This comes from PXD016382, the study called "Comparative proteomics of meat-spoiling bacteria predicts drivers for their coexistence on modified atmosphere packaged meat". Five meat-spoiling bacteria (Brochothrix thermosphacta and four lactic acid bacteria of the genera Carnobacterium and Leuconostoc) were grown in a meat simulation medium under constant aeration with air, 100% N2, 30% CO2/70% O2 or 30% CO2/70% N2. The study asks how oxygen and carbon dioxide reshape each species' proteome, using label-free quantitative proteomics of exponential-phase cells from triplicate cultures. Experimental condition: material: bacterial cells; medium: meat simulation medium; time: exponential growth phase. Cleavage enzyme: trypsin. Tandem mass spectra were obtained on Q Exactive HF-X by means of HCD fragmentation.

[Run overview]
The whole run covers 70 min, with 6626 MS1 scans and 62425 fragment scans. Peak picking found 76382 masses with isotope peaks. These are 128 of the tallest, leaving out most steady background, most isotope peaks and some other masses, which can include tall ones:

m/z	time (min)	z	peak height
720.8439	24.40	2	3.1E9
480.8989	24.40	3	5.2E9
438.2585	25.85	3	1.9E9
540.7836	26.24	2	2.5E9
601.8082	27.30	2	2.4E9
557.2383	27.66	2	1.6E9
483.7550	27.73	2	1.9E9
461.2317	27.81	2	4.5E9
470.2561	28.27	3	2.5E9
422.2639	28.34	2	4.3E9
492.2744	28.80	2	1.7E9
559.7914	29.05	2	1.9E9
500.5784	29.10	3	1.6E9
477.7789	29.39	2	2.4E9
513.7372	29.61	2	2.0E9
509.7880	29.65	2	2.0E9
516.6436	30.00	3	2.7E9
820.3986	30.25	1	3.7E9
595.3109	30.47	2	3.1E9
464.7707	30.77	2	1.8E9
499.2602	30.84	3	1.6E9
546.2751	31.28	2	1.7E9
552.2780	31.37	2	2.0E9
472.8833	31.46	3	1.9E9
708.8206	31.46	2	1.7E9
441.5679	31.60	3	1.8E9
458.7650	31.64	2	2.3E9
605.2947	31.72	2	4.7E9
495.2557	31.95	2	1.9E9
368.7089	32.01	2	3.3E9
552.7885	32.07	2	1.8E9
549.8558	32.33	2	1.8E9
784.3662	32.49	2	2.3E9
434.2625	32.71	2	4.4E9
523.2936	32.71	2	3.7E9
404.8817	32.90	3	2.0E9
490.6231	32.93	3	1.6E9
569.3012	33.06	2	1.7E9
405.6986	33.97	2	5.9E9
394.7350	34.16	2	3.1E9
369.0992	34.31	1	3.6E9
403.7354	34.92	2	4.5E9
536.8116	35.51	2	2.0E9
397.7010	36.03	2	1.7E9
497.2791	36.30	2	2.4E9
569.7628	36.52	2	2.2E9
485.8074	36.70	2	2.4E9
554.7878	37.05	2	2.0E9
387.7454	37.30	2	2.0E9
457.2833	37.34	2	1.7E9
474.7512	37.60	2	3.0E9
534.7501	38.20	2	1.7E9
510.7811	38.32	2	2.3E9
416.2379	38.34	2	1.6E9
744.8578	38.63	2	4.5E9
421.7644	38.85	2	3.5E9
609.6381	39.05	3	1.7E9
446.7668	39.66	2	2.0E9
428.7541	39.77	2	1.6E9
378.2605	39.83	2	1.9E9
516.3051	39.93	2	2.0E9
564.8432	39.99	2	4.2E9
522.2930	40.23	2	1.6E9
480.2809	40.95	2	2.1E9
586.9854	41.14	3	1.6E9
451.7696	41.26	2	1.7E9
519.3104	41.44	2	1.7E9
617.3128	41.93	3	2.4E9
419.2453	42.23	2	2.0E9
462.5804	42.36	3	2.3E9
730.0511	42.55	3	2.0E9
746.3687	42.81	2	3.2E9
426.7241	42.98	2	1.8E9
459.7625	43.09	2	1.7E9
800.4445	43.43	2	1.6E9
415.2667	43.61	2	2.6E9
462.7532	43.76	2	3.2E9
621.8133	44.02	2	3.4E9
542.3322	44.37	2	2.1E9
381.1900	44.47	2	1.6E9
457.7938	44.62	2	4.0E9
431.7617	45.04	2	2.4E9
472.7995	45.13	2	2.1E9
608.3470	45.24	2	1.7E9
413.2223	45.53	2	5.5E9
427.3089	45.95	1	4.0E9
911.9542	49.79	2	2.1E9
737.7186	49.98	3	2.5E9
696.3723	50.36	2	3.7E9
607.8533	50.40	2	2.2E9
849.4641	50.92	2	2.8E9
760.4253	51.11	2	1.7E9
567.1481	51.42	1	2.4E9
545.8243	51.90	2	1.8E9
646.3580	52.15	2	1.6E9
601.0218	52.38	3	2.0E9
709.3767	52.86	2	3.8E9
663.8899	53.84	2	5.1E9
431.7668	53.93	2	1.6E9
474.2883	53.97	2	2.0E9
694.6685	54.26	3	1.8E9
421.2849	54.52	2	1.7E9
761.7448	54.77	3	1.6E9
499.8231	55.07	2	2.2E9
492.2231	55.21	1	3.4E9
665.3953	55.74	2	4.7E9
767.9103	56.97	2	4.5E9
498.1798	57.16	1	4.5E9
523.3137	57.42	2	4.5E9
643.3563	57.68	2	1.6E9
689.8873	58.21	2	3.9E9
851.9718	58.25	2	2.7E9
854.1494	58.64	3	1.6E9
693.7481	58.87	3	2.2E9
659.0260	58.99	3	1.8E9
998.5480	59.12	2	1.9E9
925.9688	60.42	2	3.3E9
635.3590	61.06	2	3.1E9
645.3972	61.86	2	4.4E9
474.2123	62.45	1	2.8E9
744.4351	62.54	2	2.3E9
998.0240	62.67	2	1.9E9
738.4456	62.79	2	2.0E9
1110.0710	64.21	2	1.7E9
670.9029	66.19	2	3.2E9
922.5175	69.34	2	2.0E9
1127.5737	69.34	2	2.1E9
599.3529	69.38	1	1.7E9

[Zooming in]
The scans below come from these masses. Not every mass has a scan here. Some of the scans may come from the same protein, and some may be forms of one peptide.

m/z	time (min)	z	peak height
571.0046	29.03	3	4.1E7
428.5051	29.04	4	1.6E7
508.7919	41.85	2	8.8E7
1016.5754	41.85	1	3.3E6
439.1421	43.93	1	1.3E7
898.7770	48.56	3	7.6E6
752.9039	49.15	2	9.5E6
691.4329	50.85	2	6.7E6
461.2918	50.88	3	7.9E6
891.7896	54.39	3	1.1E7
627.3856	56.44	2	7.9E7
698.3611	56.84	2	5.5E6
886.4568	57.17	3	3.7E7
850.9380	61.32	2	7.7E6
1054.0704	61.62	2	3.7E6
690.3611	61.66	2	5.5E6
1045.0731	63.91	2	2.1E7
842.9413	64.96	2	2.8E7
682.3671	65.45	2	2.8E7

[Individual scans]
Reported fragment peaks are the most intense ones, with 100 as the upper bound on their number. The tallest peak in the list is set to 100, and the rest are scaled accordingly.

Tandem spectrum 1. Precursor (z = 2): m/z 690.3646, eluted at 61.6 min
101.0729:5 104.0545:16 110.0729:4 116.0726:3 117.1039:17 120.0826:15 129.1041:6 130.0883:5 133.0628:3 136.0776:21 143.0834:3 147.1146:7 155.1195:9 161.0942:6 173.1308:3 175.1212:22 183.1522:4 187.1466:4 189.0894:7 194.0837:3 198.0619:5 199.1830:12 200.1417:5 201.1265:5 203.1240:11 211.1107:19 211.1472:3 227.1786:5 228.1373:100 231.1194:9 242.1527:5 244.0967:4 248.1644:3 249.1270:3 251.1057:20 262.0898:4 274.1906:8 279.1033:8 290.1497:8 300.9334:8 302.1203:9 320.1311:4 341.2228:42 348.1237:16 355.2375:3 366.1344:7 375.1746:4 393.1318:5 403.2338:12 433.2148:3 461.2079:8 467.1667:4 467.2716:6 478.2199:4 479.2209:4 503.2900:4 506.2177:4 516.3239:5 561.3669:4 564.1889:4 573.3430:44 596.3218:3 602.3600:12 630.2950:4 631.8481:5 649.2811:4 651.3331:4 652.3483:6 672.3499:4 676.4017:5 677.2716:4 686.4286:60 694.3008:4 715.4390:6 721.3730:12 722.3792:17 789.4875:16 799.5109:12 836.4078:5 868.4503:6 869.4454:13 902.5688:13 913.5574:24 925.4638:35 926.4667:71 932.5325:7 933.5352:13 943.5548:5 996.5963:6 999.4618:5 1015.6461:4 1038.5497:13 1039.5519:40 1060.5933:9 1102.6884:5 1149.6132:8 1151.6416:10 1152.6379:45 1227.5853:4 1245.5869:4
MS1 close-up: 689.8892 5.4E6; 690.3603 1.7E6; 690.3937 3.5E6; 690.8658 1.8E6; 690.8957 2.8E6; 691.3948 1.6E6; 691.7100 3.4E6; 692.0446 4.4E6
Rank 1: STMM[+15.9949]NILGLLDR, 99%
Annotated peaks: y6 686.43 | y5 573.34 | internal NIL 341.22 | y8 913.56 | y1 175.12 | imm(M) 104.05 | y7 799.51 | y3 403.23 | b3-18 302.12 | y9 1060.59 | y2 290.15 | b2 189.09 | y9-64 996.60 | a2 161.09 | y4 516.32 | internal MM[+15.9949]N 393.13 | b5-17 564.19 | internal M[+15.9949]NI 375.17 | b3 320.13 | b6 694.30 | b6-17 677.27 | internal MM[+15.9949]NI 506.22 | b6-64 630.30 | b4 467.17 | y10^2+ 596.32
Another precursor seems to contribute: DYSLILDTIVTK, 2+, precursor 690.89. Ions: y1 147.11 | y2 248.16 | b2 279.10 | b3 366.13 | b4 479.22 | y5 561.37 | y8 902.57 | y9 1015.65 | y10 1102.69

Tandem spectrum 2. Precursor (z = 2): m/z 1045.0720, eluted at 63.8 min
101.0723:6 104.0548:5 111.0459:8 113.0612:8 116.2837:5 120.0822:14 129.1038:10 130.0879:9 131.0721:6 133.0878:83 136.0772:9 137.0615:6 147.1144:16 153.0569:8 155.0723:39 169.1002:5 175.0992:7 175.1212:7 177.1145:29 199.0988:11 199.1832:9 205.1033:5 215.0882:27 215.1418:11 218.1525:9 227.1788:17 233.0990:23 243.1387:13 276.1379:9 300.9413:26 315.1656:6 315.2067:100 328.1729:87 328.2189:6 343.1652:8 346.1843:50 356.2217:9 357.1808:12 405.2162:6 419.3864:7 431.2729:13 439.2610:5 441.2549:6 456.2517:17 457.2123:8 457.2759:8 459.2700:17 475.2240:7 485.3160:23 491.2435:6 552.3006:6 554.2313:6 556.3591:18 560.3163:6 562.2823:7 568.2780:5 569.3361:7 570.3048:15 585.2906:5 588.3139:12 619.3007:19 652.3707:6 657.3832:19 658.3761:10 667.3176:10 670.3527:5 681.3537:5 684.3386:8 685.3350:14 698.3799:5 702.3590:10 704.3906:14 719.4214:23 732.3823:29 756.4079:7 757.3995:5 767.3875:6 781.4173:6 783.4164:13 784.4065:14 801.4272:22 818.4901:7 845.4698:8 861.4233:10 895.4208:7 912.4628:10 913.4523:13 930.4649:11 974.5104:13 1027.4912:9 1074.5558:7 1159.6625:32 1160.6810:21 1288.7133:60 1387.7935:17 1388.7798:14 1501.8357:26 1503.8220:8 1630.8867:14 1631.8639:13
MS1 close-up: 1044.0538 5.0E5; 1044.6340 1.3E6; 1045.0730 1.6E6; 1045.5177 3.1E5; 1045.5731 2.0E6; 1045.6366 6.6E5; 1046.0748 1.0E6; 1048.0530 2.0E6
Rank 1: MTILENVELPMVYAGIPAK, 99%
Annotated peaks: y3 315.21 | b3-18 328.17 | y12 1288.71 | b3 346.18 | y11 1159.66 | b2-18 215.09 | y14 1501.84 | y7 719.42 | b2 233.10 | y5 485.32 | b7 801.43 | internal PMVYAG 619.30 | y6 556.36 | y13 1387.79 | internal LENV 456.25 | b4 459.27 | internal IL 227.18 | y1 147.11 | b5-18 570.30 | y15 1630.89 | b7-17 784.41 | b6-17 685.34 | internal LE 243.14 | b7-18 783.42 | a4 431.27 | b8-17 913.45 | internal LEN 357.18 | b5 588.31 | internal TI 215.14 | b8 930.46 | b8-18 912.46 | b6 702.36 | y1-18 129.10 | y2 218.15 | imm(Y) 136.08 | internal IL-28 199.18 | y1-17 130.09 | internal ILE 356.22 | internal ENV 343.17 | y8 818.49 | b4-18 441.25 | internal YAGI 405.22 | a5 560.32 | a2 205.10 | imm(M) 104.05 | internal VELP 439.26 | internal PA 169.10

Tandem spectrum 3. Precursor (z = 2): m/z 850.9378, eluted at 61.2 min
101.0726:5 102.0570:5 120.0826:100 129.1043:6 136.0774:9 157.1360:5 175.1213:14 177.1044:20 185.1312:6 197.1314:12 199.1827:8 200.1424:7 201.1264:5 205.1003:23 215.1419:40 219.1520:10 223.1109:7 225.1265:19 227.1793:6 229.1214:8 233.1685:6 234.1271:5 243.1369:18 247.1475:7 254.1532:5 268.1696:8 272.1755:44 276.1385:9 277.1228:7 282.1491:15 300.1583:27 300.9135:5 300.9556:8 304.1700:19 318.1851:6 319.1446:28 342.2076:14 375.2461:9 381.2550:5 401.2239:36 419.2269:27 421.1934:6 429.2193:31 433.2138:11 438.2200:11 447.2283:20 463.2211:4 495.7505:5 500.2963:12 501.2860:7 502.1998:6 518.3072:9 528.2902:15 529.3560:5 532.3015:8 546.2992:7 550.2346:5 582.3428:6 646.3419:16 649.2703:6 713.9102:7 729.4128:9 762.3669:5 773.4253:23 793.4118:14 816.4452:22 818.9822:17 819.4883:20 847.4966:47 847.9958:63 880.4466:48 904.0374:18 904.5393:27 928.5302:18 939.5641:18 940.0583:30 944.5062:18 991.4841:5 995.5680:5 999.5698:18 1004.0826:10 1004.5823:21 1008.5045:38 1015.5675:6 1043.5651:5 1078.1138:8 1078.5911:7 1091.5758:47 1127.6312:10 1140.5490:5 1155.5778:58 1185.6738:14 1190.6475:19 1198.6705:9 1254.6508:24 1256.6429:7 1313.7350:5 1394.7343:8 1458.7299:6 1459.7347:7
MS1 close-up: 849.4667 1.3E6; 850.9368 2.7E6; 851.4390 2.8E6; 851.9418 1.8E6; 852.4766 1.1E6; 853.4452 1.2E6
Rank 1: EIGFVFQSFNLM[+15.9949]PR, 99%
Annotated peaks: imm(F) 120.08 | y9 1155.58 | y7 880.45 | y9-64 1091.58 | y2 272.18 | a2 215.14 | y8 1008.50 | b4-18 429.22 | b3 300.16 | y10 1254.65 | y7-64 816.45 | b4 447.23 | y10-64 1190.65 | internal GFV 304.17 | b2-18 225.13 | b2 243.14 | y8-64 944.51 | y5 646.34 | b5-18 528.29 | b3-18 282.15 | y1 175.12 | y6 793.41 | a5 518.31 | y6-64 729.41 | y4 532.30 | y12-64 1394.73 | y12 isotope 1459.73 | b5 546.30 | y12 1458.73 | internal IGF 318.19 | y5-64 582.34 | a1 102.06 | imm(Q) 101.07 | y8-17 991.48 | y8-18^2+ 495.75

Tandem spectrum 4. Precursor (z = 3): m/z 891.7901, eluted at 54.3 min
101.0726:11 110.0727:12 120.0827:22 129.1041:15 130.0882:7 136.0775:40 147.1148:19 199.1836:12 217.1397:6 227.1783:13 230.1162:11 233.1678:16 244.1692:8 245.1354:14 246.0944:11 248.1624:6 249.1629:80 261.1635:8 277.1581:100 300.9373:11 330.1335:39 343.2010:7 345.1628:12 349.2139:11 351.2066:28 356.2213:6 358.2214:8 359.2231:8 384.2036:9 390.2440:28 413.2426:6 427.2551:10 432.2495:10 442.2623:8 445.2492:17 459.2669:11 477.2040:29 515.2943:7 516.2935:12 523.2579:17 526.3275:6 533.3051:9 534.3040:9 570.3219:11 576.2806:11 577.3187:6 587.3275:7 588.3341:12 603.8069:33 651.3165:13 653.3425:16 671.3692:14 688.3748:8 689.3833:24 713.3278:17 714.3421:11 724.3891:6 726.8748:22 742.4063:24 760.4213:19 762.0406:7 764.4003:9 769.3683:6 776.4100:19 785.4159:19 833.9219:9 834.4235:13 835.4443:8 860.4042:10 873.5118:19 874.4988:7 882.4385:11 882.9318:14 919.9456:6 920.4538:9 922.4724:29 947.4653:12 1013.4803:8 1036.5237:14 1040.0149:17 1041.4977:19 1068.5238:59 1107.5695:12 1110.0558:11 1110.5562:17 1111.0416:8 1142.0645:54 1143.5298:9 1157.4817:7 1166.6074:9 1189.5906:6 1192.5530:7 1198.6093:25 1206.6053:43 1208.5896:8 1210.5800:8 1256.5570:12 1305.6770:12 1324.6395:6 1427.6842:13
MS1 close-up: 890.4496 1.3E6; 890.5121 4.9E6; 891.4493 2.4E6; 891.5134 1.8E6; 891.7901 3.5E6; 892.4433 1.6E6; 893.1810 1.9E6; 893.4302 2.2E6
Rank 1: LYLFGGELM[+15.9949]NERPETITDEVTTK picked at isotope +1, 90%
Annotated peaks: b2 277.16 | a2 249.16 | y19^2+ 1068.52 | y20^2+ 1142.06 | imm(Y) 136.08 | b3 390.24 | y21^2+ 1198.61 | imm(F) 120.08 | y1 147.11 | y18^2+ 1040.01 | y20-64^2+ isotope 1110.56 | y1-18 129.10 | y19-64^2+ 1036.52 | y3 349.21 | y20-64^2+ 1110.06 | y21-64^2+ 1166.61 | y1-17 130.09 | y5 577.32 | y21-18^2+ 1189.59 | y2 248.16

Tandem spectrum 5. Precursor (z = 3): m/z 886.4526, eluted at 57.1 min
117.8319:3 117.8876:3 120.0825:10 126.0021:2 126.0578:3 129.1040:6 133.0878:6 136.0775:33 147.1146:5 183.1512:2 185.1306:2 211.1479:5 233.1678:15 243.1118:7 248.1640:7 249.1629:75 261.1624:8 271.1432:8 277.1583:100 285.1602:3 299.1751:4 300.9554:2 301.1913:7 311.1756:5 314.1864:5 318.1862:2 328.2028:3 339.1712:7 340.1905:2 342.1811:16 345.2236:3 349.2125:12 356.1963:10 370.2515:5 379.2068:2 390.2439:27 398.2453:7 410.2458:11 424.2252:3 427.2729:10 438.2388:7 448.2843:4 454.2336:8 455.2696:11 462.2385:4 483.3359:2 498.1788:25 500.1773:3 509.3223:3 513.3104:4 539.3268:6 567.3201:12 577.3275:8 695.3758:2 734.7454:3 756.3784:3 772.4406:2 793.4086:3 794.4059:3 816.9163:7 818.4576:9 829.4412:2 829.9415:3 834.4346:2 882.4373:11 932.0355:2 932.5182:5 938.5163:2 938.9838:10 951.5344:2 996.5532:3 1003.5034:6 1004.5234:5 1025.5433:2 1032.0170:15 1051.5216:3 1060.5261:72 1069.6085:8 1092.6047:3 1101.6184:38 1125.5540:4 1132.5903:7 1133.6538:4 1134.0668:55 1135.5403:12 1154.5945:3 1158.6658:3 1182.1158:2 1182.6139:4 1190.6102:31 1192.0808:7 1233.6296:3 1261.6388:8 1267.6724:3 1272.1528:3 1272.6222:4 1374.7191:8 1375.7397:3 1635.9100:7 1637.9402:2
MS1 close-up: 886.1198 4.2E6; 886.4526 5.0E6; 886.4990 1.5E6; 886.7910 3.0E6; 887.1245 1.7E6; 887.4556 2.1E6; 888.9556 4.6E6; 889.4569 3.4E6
Rank 1: LYLFGGELMNERPETITDEVTTK picked at isotope +1, 99%
Annotated peaks: b2 277.16 | a2 249.16 | y19^2+ 1060.53 | y20^2+ 1134.07 | imm(Y) 136.08 | y21^2+ 1190.61 | b3 390.24 | y18^2+ 1032.02 | internal LF-28 233.17 | y3 349.21 | y15^2+ 882.44 | y16^2+ 938.98 | imm(F) 120.08 | internal LF 261.16 | y5 577.33 | y2 248.16 | y14^2+ 816.92 | y17^2+ 1003.50 | y1-18 129.10 | y1 147.11 | y20-17^2+ 1125.55 | y4 448.28 | y7 isotope 794.41 | y11 1233.63 | y19-18^2+ 1051.52 | y7 793.41 | y20^3+ 756.38 | y12^2+ 695.38 | internal LFG 318.19

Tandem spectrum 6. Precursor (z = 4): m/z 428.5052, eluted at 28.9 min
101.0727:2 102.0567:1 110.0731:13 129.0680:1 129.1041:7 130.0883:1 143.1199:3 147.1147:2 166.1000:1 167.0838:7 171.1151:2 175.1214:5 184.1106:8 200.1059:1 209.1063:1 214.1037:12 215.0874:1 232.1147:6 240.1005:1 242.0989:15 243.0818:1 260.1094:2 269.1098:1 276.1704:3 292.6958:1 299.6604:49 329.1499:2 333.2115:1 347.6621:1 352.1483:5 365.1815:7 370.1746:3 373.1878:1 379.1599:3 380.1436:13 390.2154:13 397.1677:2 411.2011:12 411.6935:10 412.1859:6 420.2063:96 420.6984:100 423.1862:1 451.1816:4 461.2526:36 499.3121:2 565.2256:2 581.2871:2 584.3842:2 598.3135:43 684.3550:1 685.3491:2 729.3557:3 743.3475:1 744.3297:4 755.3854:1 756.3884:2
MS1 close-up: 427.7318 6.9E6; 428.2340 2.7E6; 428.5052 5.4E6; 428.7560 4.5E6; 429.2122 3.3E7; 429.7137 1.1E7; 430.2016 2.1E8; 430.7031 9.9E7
Rank 1: NTEQLKPSTKPAAVVK, 60%; else anything else, 40%
Annotated peaks: y1-18 129.10 | y10^2+ 499.31 | y1 147.11 | y6 584.38 | imm(Q) 101.07 | y6^2+ 292.70 | imm(E) 102.06 | y1-17 130.09 | y10^3+ 333.21

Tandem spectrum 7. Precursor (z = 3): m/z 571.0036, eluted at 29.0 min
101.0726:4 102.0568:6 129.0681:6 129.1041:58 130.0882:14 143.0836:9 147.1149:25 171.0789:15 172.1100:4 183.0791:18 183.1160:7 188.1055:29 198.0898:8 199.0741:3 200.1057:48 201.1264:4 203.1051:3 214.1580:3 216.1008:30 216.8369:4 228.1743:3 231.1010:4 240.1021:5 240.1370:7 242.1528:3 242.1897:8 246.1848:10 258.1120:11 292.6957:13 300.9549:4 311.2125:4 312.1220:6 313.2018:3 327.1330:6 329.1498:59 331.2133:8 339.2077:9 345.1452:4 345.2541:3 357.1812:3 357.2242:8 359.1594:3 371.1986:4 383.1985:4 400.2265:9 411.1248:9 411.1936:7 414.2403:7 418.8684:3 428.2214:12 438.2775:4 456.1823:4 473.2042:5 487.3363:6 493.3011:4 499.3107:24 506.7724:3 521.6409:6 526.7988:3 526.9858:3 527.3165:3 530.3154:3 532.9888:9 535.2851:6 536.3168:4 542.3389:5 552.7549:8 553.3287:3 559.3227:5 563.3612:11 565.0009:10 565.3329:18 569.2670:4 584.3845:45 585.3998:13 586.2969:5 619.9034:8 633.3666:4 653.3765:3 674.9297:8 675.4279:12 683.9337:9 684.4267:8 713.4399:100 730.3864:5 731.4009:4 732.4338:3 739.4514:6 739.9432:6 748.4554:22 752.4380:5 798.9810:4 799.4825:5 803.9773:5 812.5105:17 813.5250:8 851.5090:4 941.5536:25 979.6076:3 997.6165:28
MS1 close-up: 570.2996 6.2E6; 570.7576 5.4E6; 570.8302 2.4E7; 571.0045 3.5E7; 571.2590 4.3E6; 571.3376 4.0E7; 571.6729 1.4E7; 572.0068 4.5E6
Rank 1: NTEQLKPSTKPAAVVK, 99%
Annotated peaks: y1-18 129.10 | y6 584.38 | b2 216.10 | a2 188.11 | y10 997.62 | y1 147.11 | y10^2+ 499.31 | y14^2+ 748.46 | precursor-17^3+ 565.33 | y1-17 130.09 | y6^2+ 292.70 | y13-18^2+ isotope 675.43 | y11^2+ 563.36 | y2 246.18 | precursor-18^3+ 565.00 | y15^3+ 532.99 | y13^2+ 683.93 | internal PAAV 339.21 | b2-18 198.09 | y12^2+ 619.90 | y8 813.53 | y13-18^2+ 674.93 | internal KPST 414.24 | internal PAA 240.14 | imm(E) 102.06 | y14-17^2+ 739.94 | y14-18^2+ 739.45 | b3-18 327.13 | b4 473.20 | y15^2+ isotope 799.48 | b5 586.30 | y15^2+ 798.98 | b3 345.15 | internal PAAVV 438.28 | b4-17 456.18 | internal EQL 371.20 | imm(Q) 101.07 | b5-17 569.27 | internal AAV 242.15 | b2-17 199.07 | y10-18 979.61 | y2-18 228.17 | y3 345.25 | internal TEQ 359.16
Another precursor seems to contribute: AQEVPEAIRK, 2+, precursor 570.83. Ions: b2 200.11 | b3 329.15 | b4 428.22 | y6 713.44 | y7 812.51 | y8 941.55

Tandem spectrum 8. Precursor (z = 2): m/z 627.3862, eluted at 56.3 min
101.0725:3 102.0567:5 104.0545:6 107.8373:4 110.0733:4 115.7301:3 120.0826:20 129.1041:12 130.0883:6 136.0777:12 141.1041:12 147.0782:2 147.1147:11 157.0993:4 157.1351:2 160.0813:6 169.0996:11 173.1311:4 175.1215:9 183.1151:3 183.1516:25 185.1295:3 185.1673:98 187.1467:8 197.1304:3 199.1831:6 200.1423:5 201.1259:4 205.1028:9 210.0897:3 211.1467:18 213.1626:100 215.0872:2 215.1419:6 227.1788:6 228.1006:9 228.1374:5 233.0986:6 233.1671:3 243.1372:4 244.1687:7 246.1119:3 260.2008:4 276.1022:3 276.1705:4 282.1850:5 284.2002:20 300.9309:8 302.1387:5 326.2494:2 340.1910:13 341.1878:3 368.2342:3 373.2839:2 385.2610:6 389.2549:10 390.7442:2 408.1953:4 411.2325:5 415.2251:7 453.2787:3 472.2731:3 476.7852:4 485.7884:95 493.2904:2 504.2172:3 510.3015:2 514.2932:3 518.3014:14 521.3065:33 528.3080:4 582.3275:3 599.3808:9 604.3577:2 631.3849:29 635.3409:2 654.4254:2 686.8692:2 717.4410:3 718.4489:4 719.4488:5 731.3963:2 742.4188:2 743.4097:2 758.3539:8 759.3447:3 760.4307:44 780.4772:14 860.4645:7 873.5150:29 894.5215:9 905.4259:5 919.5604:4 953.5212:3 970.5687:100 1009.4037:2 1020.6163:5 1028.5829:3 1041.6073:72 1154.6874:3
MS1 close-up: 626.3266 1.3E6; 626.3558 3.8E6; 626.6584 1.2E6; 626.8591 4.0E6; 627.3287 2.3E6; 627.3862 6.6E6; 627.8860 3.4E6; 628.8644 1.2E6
Rank 1: VIAPLELELTR, 99%
Annotated peaks: y8 970.57 | b2 213.16 | a2 185.17 | y8^2+ 485.79 | y9 1041.61 | y6 760.43 | y9^2+ 521.31 | y7 873.52 | y5 631.38 | internal PL-28 183.15 | b3 284.20 | internal PL 211.15 | y4 518.30 | internal PLE 340.19 | internal AP-28 141.10 | internal AP 169.10 | y3 389.25 | y1 175.12 | internal LT-28 187.15 | internal LT 215.14 | internal IAP 282.19 | internal APLE 411.23 | imm(E) 102.06 | internal LE 243.14 | y2 276.17 | y8-18^2+ 476.79 | y10 1154.69 | internal LT-18 197.13 | internal PLEL 453.28 | internal IA 185.13 | y6-17 743.41 | internal IA-28 157.14 | y6-18 742.42
Another precursor seems to contribute: GSTLNPYFLIK, 2+, precursor 626.86. Ions: y1 147.11 | b3 246.11 | y2 260.20 | y3 373.28 | y6 780.48 | y7 894.52

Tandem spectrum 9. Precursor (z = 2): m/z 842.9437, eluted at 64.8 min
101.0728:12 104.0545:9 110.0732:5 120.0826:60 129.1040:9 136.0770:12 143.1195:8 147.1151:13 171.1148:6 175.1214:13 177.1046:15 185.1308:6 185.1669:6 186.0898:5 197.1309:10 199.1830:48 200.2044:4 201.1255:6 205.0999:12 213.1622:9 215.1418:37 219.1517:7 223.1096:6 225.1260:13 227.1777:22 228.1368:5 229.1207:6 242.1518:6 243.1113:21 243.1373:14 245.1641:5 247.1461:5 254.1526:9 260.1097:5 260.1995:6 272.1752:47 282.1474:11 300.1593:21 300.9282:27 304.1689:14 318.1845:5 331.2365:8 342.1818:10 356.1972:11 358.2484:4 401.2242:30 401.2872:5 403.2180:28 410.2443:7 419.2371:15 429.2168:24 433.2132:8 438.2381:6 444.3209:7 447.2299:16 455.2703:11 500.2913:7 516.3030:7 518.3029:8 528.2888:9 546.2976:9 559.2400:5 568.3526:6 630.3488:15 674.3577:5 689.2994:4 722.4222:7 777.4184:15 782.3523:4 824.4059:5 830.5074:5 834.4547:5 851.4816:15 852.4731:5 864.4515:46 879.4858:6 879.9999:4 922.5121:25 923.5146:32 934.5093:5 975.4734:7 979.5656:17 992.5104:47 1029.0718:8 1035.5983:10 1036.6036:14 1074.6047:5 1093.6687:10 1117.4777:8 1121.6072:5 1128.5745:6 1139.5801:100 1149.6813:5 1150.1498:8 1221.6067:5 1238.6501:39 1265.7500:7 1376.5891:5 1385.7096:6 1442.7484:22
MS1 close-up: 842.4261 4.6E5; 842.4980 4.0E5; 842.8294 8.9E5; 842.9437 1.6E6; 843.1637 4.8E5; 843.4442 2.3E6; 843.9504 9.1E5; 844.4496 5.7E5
Relative to scan 3, this peptide measures about 15.99 Da lighter. The peaks in common include that scan's b2, b3, b4, b5, y1 and y2. Shifted by that mass: scan 3's y4 to 516.30, y5 to 630.35, y6 to 777.42, y7 to 864.45, y8 to 992.51.
Rank 1: EIGFVFQSFNLMPR, 99%
Annotated peaks: y9 1139.58 | imm(F) 120.08 | y2 272.18 | y8 992.51 | y7 864.45 | y10 1238.65 | a2 215.14 | y3 403.22 | b4-18 429.22 | y12 1442.75 | b3 300.16 | b4 447.23 | a4 419.24 | internal GF-28 177.10 | y6 777.42 | y5 630.35 | internal GFV 304.17 | b2 243.14 | y1 175.12 | b2-18 225.13 | internal GF 205.10 | imm(Q) 101.07 | b3-18 282.15 | b5 546.30 | b5-18 528.29 | imm(M) 104.05 | a5 518.30 | internal IG-28 143.12 | y4 516.30 | internal FV-28 219.15 | internal IG 171.11 | y11 1385.71 | internal FV 247.15 | internal NL 228.14 | internal IGF 318.18

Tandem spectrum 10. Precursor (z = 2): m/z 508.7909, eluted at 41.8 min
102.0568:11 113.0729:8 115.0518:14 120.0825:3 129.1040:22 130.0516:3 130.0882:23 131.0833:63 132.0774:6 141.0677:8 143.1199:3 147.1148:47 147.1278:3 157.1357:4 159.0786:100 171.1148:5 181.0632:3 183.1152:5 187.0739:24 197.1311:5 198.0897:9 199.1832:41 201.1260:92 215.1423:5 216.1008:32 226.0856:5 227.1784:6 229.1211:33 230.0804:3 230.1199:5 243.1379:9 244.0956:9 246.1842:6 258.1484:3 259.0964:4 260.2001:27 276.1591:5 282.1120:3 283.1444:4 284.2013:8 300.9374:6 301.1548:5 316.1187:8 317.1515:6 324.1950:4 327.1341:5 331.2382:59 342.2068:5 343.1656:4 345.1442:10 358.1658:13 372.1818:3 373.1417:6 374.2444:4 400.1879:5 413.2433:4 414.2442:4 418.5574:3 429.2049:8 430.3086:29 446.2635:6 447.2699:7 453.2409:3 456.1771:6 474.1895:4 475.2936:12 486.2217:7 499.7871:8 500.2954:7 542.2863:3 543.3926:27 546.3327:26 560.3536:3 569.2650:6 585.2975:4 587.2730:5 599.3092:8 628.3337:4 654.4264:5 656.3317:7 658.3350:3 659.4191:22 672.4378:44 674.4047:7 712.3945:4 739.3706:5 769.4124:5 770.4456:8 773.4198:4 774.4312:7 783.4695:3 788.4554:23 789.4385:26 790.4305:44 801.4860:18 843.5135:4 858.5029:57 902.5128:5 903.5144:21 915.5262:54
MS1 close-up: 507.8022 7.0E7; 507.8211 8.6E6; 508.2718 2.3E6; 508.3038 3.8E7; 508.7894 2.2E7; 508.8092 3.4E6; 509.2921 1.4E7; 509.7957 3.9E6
Rank 1: TGGEELVALK, 99%
Annotated peaks: b2 159.08 | a2 131.08 | y3 331.24 | y8 858.50 | y9 915.53 | y1 147.11 | y6 672.44 | b3 216.10 | y4 430.31 | y2 260.20 | y5 543.39 | internal GE 187.07 | y1-17 130.09 | y1-18 129.10 | y7 801.49 | internal GG 115.05 | imm(E) 102.06 | b4 345.14 | internal GGE 244.10 | b3-18 198.09 | internal EL 243.14 | precursor-18^2+ 499.79 | internal GEE 316.12 | b2-18 141.07 | internal GEEL 429.20 | internal LVA 284.20 | b6-18 569.27 | a4 317.15 | internal GGEE 373.14 | b5-18 456.18 | internal EL-28 215.14 | internal GGE-18 226.09 | y6-18 654.43 | internal ELV 342.21 | b8-18 739.37 | internal VA 171.11 | b4-18 327.13 | b6 587.27 | internal EE 259.10 | internal ELVA 413.24 | b5 474.19 | internal ELV-18 324.20 | internal EEL 372.18 | internal VA-28 143.12 | y7-18 783.47

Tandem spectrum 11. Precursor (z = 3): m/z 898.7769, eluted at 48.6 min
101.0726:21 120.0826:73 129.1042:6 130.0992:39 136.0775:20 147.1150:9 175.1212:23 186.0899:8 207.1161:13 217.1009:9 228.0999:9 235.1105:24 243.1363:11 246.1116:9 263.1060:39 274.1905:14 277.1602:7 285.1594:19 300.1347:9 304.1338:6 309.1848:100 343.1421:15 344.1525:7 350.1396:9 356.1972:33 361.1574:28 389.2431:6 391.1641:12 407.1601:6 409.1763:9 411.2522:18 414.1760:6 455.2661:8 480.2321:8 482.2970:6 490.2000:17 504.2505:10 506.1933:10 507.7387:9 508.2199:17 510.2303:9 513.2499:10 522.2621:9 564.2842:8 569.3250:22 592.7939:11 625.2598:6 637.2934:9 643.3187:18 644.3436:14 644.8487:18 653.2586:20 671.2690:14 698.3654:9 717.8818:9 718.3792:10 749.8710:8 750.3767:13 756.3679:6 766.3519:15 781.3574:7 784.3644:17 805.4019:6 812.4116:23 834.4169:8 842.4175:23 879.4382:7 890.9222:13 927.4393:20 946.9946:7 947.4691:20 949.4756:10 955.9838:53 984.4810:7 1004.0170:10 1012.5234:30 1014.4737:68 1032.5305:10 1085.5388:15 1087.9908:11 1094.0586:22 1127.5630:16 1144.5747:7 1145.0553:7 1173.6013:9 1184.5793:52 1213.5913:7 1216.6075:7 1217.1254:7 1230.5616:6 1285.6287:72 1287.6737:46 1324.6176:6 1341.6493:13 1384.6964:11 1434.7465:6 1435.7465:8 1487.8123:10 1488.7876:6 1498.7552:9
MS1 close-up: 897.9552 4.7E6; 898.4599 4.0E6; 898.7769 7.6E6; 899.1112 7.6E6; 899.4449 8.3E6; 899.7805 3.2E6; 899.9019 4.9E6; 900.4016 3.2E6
Rank 1: FDSGTYILNGQNVTGLSDNESAHVR, 99%
Annotated peaks: imm(F) 120.08 | y12 1285.63 | y9 1014.47 | y18^2+ 955.98 | y11 1184.58 | b2 263.11 | y19^2+ 1012.52 | a2 235.11 | y16^2+ 842.42 | y1 175.12 | y7 812.41 | y5 569.33 | y20^2+ 1094.06 | imm(Q) 101.07 | y8 927.44 | imm(Y) 136.08 | y18-17^2+ 947.47 | b6-18 653.26 | y12^2+ 643.32 | y3 411.25 | b7 784.36 | b5-18 490.20 | y10 1127.56 | b7-18 766.35 | y20-17^2+ 1085.54 | b6 671.27 | y2 274.19 | y17-17^2+ 890.92 | y11^2+ 592.79 | y13 1384.70 | y19-17^2+ 1004.02 | y6 698.37 | internal NGQ 300.13 | b3 350.14 | y14 1498.76 | internal SGTY 409.18 | internal SGT 246.11 | internal SGT-18 228.10 | y9^2+ 507.74 | y14^2+ 749.87 | y10^2+ 564.28 | internal GQ 186.09 | y23^2+ 1216.61 | y21^2+ 1144.57 | internal YI 277.16 | b8-18 879.44 | b4 407.16 | internal NGQN 414.18 | a7 756.37
Another precursor seems to contribute: AVNAVQQTSFM[+15.9949]DVLEK, 2+, precursor 898.46. Ions: y1 147.12 | b3 285.16 | b4 356.20 | y3 389.24 | b5 455.27 | y6 750.38 | y8 984.48 | y10 1213.59 | y11 1341.65

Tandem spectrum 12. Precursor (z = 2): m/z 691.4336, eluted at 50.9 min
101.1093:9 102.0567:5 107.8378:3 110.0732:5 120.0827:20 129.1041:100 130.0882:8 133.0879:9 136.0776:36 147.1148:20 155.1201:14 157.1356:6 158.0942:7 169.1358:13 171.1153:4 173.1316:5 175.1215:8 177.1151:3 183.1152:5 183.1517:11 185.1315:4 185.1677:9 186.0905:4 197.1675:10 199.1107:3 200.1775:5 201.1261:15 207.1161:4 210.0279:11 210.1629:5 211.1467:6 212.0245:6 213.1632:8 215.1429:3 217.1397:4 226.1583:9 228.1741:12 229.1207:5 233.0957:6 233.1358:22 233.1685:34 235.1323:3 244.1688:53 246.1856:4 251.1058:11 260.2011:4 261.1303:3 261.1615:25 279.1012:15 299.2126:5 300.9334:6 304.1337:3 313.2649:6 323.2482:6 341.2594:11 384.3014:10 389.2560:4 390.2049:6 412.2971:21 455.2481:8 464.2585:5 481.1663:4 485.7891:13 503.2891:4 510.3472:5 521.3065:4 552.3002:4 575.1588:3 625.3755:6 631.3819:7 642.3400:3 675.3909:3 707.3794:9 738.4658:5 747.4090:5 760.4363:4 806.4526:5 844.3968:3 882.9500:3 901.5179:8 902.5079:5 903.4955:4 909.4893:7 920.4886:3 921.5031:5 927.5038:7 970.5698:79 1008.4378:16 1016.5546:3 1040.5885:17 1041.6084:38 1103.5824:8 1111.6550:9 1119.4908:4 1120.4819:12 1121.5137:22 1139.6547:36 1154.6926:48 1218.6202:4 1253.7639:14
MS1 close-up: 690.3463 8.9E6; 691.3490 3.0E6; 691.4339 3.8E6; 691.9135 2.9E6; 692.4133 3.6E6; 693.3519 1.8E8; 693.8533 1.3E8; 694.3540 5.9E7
Relative to scan 8, the neutral mass is about 128.09 Da heavier. Shared peaks include scan 8's y3, y5, y6, y8, y8^2+, y9, y9^2+ and y10. Shifted by that mass: scan 8's b2 to 341.26 (b3 here), b3 to 412.30 (b4 here).
Rank 1: KVIAPLELELTR, 99%
Annotated peaks: y8 970.57 | y10 1154.69 | y9 1041.61 | b4 412.30 | y11 1253.76 | y8^2+ 485.79 | b2 228.17 | b3 341.26 | a4 384.30 | a1 101.11 | y1 175.12 | y5 631.38 | y1-17 158.09 | b2-17 211.15 | b3-18 323.25 | a3 313.26 | imm(E) 102.06 | b2-18 210.16 | a2 200.18 | y6 760.44 | y3 389.26 | y9^2+ 521.31
Another precursor seems to contribute: YDSDYIDHLLK, 2+, precursor 691.34. Ions: y1 147.11 | y2 260.20 | b2 279.10 | b4 481.17 | y4 510.35 | y5 625.38 | y6 738.47 | y8 1016.55 | y9 1103.58 | y10 1218.62

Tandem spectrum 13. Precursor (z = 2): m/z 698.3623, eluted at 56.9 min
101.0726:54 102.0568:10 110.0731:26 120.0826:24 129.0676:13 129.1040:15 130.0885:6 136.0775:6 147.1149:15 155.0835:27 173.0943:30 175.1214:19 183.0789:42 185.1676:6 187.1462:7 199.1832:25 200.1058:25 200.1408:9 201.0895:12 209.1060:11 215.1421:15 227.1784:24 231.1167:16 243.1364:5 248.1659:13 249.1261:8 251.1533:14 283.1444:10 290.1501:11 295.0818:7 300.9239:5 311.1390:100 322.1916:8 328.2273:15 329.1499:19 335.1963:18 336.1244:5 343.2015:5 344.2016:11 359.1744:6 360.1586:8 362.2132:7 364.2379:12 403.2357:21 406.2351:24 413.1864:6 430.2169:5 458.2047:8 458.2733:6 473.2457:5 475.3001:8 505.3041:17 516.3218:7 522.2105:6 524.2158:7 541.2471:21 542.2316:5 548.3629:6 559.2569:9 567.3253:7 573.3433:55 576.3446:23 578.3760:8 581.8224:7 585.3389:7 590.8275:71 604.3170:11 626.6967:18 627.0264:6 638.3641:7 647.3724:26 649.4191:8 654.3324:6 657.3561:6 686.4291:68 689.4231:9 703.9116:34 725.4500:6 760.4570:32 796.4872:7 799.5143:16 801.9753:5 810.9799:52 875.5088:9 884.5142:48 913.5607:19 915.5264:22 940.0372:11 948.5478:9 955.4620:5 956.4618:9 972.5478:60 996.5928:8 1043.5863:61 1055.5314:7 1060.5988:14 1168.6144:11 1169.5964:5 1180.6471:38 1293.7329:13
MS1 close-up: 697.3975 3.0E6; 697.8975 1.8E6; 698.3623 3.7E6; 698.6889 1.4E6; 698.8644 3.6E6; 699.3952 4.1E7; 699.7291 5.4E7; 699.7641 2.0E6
Relative to scan 1, the neutral mass is about 16.00 Da heavier. Shared peaks include scan 1's y2, y3, y4, y5, y6, y7, y8 and y9. Shifted by that mass, divided by the ion's charge: that scan's b3 to 336.12, y10^2+ to 604.32.
Rank 1: STM[+15.9949]M[+15.9949]NILGLLDR, 99%
Annotated peaks: y6 686.43 | y5 573.34 | y3 403.24 | y1 175.12 | y8 913.56 | y7 799.51 | y9 1060.60 | y2 290.15 | y10^2+ 604.32 | y9-64 996.59 | y4 516.32 | b3 336.12

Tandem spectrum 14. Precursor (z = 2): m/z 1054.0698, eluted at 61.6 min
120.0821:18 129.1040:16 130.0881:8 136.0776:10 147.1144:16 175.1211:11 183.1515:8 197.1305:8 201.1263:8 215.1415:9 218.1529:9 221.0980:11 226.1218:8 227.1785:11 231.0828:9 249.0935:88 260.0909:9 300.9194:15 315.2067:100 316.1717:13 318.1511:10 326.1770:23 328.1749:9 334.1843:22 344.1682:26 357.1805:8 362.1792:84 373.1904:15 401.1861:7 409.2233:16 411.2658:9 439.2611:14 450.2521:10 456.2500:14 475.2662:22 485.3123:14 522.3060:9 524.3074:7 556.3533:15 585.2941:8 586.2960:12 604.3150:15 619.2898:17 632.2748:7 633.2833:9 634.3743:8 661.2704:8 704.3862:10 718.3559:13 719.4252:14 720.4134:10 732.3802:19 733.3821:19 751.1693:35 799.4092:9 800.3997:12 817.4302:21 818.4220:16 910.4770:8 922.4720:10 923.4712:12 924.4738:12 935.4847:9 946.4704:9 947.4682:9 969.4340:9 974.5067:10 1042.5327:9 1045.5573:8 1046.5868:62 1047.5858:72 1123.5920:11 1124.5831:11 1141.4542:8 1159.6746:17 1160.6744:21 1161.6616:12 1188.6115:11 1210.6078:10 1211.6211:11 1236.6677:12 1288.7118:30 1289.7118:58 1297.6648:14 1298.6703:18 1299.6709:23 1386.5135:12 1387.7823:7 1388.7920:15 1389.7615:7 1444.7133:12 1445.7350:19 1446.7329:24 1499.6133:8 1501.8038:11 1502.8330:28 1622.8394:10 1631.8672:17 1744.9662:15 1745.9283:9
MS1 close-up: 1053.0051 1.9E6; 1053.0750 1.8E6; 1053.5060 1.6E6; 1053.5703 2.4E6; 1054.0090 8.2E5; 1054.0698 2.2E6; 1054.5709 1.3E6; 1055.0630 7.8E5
Rank 1: M[+15.9949]TILENVELPM[+15.9949]VYGGIPAK, 90%
Annotated peaks: y3 315.21 | b2 249.09 | b3 362.18 | b3-18 344.17 | a3 334.18 | b4 475.27 | b7 817.43 | y1-18 129.10 | y1 147.11 | b5 604.32 | internal LENV 456.25 | internal VELP 439.26 | y5 485.31 | b6 718.36 | y11 1161.66 | b7-17 800.40 | b5-18 586.30 | a2 221.10 | imm(Y) 136.08 | y4-17 411.27 | b8 isotope 947.47 | y2 218.15 | b2-18 231.08 | b9-17 1042.53 | y16 1745.93 | b7-18 799.41 | b8 946.47 | internal LEN 357.18 | precursor-17^2+ 1045.56 | y2-17 201.13 | y1-17 130.09 | y13 1389.76

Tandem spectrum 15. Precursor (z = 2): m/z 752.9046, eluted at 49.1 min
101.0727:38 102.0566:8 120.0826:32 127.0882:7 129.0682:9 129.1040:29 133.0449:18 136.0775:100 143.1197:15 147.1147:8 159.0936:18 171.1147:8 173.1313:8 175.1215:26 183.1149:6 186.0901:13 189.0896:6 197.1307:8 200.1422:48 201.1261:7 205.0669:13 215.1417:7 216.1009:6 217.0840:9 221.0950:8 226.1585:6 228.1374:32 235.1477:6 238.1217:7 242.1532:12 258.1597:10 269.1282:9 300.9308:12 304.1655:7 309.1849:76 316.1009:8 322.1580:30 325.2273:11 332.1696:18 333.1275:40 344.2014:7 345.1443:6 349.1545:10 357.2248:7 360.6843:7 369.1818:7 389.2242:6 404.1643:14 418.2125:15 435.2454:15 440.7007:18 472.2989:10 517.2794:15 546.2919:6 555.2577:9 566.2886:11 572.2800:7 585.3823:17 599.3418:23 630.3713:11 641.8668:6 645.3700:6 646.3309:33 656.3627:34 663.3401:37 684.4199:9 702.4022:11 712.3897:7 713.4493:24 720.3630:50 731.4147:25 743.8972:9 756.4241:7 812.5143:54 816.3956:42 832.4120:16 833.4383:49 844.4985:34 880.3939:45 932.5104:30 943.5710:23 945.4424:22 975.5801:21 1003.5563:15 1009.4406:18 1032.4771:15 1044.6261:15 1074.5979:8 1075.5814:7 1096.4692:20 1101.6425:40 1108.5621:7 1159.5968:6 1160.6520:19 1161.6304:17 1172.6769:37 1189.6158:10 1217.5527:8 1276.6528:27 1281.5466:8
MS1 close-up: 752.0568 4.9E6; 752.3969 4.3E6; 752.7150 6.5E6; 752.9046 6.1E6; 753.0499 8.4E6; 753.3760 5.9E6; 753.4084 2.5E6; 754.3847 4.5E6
Rank 1: M[+15.9949]GQAGTVLTLVNER, 99%
Annotated peaks: b3 333.13 | y10 1101.64 | imm(Q) 101.07 | y11 1172.68 | y7 844.50 | y1 175.12 | y6 731.41 | y8 943.57 | y9 1044.63 | y4 517.28 | y3 418.21 | b4 404.16 | b2 205.07 | y5 630.37 | b3-64 269.13 | precursor-18^2+ 743.90 | imm(E) 102.06 | b3-17 316.10 | y2 304.17 | y12-18^2+ 641.87
Another precursor seems to contribute: NLSDAAVSTVEIER, 2+, precursor 752.40. Ions: b2 228.14 | y4 546.29 | y5 645.37 | y9 1003.56 | y10 1074.60 | y11 1189.62 | y12 1276.65

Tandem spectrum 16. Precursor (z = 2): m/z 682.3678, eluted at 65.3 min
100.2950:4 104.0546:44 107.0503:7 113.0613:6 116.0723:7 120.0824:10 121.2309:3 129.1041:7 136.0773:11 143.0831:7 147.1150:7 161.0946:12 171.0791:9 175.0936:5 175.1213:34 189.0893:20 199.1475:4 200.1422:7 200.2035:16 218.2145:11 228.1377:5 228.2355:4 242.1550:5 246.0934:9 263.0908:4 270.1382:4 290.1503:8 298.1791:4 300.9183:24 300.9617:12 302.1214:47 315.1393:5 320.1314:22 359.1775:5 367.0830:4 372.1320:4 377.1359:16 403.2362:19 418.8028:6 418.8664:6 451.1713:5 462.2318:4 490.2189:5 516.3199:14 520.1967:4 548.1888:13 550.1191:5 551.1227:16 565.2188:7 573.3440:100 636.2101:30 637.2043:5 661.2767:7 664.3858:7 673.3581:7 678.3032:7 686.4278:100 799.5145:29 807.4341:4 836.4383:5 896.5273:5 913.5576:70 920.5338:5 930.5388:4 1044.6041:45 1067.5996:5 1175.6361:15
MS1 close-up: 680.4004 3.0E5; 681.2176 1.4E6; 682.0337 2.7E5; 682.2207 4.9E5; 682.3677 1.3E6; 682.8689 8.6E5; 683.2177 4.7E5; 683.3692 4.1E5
Relative to scan 1, the neutral mass is about 15.99 Da lighter. Recurring here: that scan's y1, y2, y3, y4, y5, y6, y7 and y8. Moved by the same mass: that scan's b4 to 451.17, b6 to 678.30, y9 to 1044.60.
Rank 1: STMMNILGLLDR, 99%
Annotated peaks: y5 573.34 | y6 686.43 | y8 913.56 | b3-18 302.12 | y9 1044.60 | imm(M) 104.05 | y1 175.12 | y7 799.51 | b3 320.13 | b2 189.09 | y3 403.24 | internal MMN 377.14 | y10 1175.64 | y4 516.32 | b5-17 548.19 | a2 161.09 | internal MN 246.09 | b2-18 171.08 | y2 290.15 | b5 565.22 | internal NI-28 200.14 | precursor-18^2+ 673.36 | b6-17 661.28 | b6 678.30 | internal MMNI 490.22 | internal NI 228.14 | b4 451.17 | y8-17 896.53 | internal MNI 359.18 | internal MM 263.09

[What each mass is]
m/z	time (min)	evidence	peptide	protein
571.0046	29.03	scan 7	NTEQLKPSTKPAAVVK	DEAD/DEAH box helicase (A0AAW9K1C6)
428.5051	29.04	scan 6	NTEQLKPSTKPAAVVK (uncertain)	DEAD/DEAH box helicase (A0AAW9K1C6), if the peptide is right
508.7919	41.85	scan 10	TGGEELVALK	ABC transporter ATP-binding protein (A0AAW9JYS4)
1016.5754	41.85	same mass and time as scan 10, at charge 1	TGGEELVALK	ABC transporter ATP-binding protein (A0AAW9JYS4)
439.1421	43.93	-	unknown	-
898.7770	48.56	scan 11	FDSGTYILNGQNVTGLSDNESAHVR	ABC transporter ATP-binding protein (A0AAW9JYS4)
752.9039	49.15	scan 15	M[+15.9949]GQAGTVLTLVNER	DEAD/DEAH box helicase (A0AAW9K1C6)
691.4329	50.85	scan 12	KVIAPLELELTR	DEAD/DEAH box helicase (A0AAW9K1C6)
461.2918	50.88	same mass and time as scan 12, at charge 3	KVIAPLELELTR	DEAD/DEAH box helicase (A0AAW9K1C6)
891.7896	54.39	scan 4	LYLFGGELM[+15.9949]NERPETITDEVTTK picked at isotope +1	DEAD/DEAH box helicase (A0AAW9K1C6)
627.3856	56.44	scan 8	VIAPLELELTR	DEAD/DEAH box helicase (A0AAW9K1C6)
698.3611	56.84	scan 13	STM[+15.9949]M[+15.9949]NILGLLDR	ABC transporter ATP-binding protein (A0AAW9JYS4)
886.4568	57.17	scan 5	LYLFGGELMNERPETITDEVTTK picked at isotope +1	DEAD/DEAH box helicase (A0AAW9K1C6)
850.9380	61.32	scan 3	EIGFVFQSFNLM[+15.9949]PR	ABC transporter ATP-binding protein (A0AAW9JYS4)
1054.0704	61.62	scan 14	M[+15.9949]TILENVELPM[+15.9949]VYGGIPAK	a variant or close relative of ABC transporter ATP-binding protein (A0AAW9JYS4)
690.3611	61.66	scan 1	STMM[+15.9949]NILGLLDR	ABC transporter ATP-binding protein (A0AAW9JYS4)
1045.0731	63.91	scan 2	MTILENVELPMVYAGIPAK	ABC transporter ATP-binding protein (A0AAW9JYS4)
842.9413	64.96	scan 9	EIGFVFQSFNLMPR	ABC transporter ATP-binding protein (A0AAW9JYS4)
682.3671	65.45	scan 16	STMMNILGLLDR	ABC transporter ATP-binding protein (A0AAW9JYS4)

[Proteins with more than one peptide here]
- Scans 1, 2, 3, 9, 10, 11, 13, 14 and 16: 6 peptides of ABC transporter ATP-binding protein (RAK27_02260, A0AAW9JYS4) or of its close relatives.
- Scans 4, 5, 7, 8, 12 and 15: 5 peptides of DEAD/DEAH box helicase (RAK27_08325, A0AAW9K1C6). These scans cover residues 327-340, 347-381 and 394-409 of its 429 residues. Scan 6 may belong here too.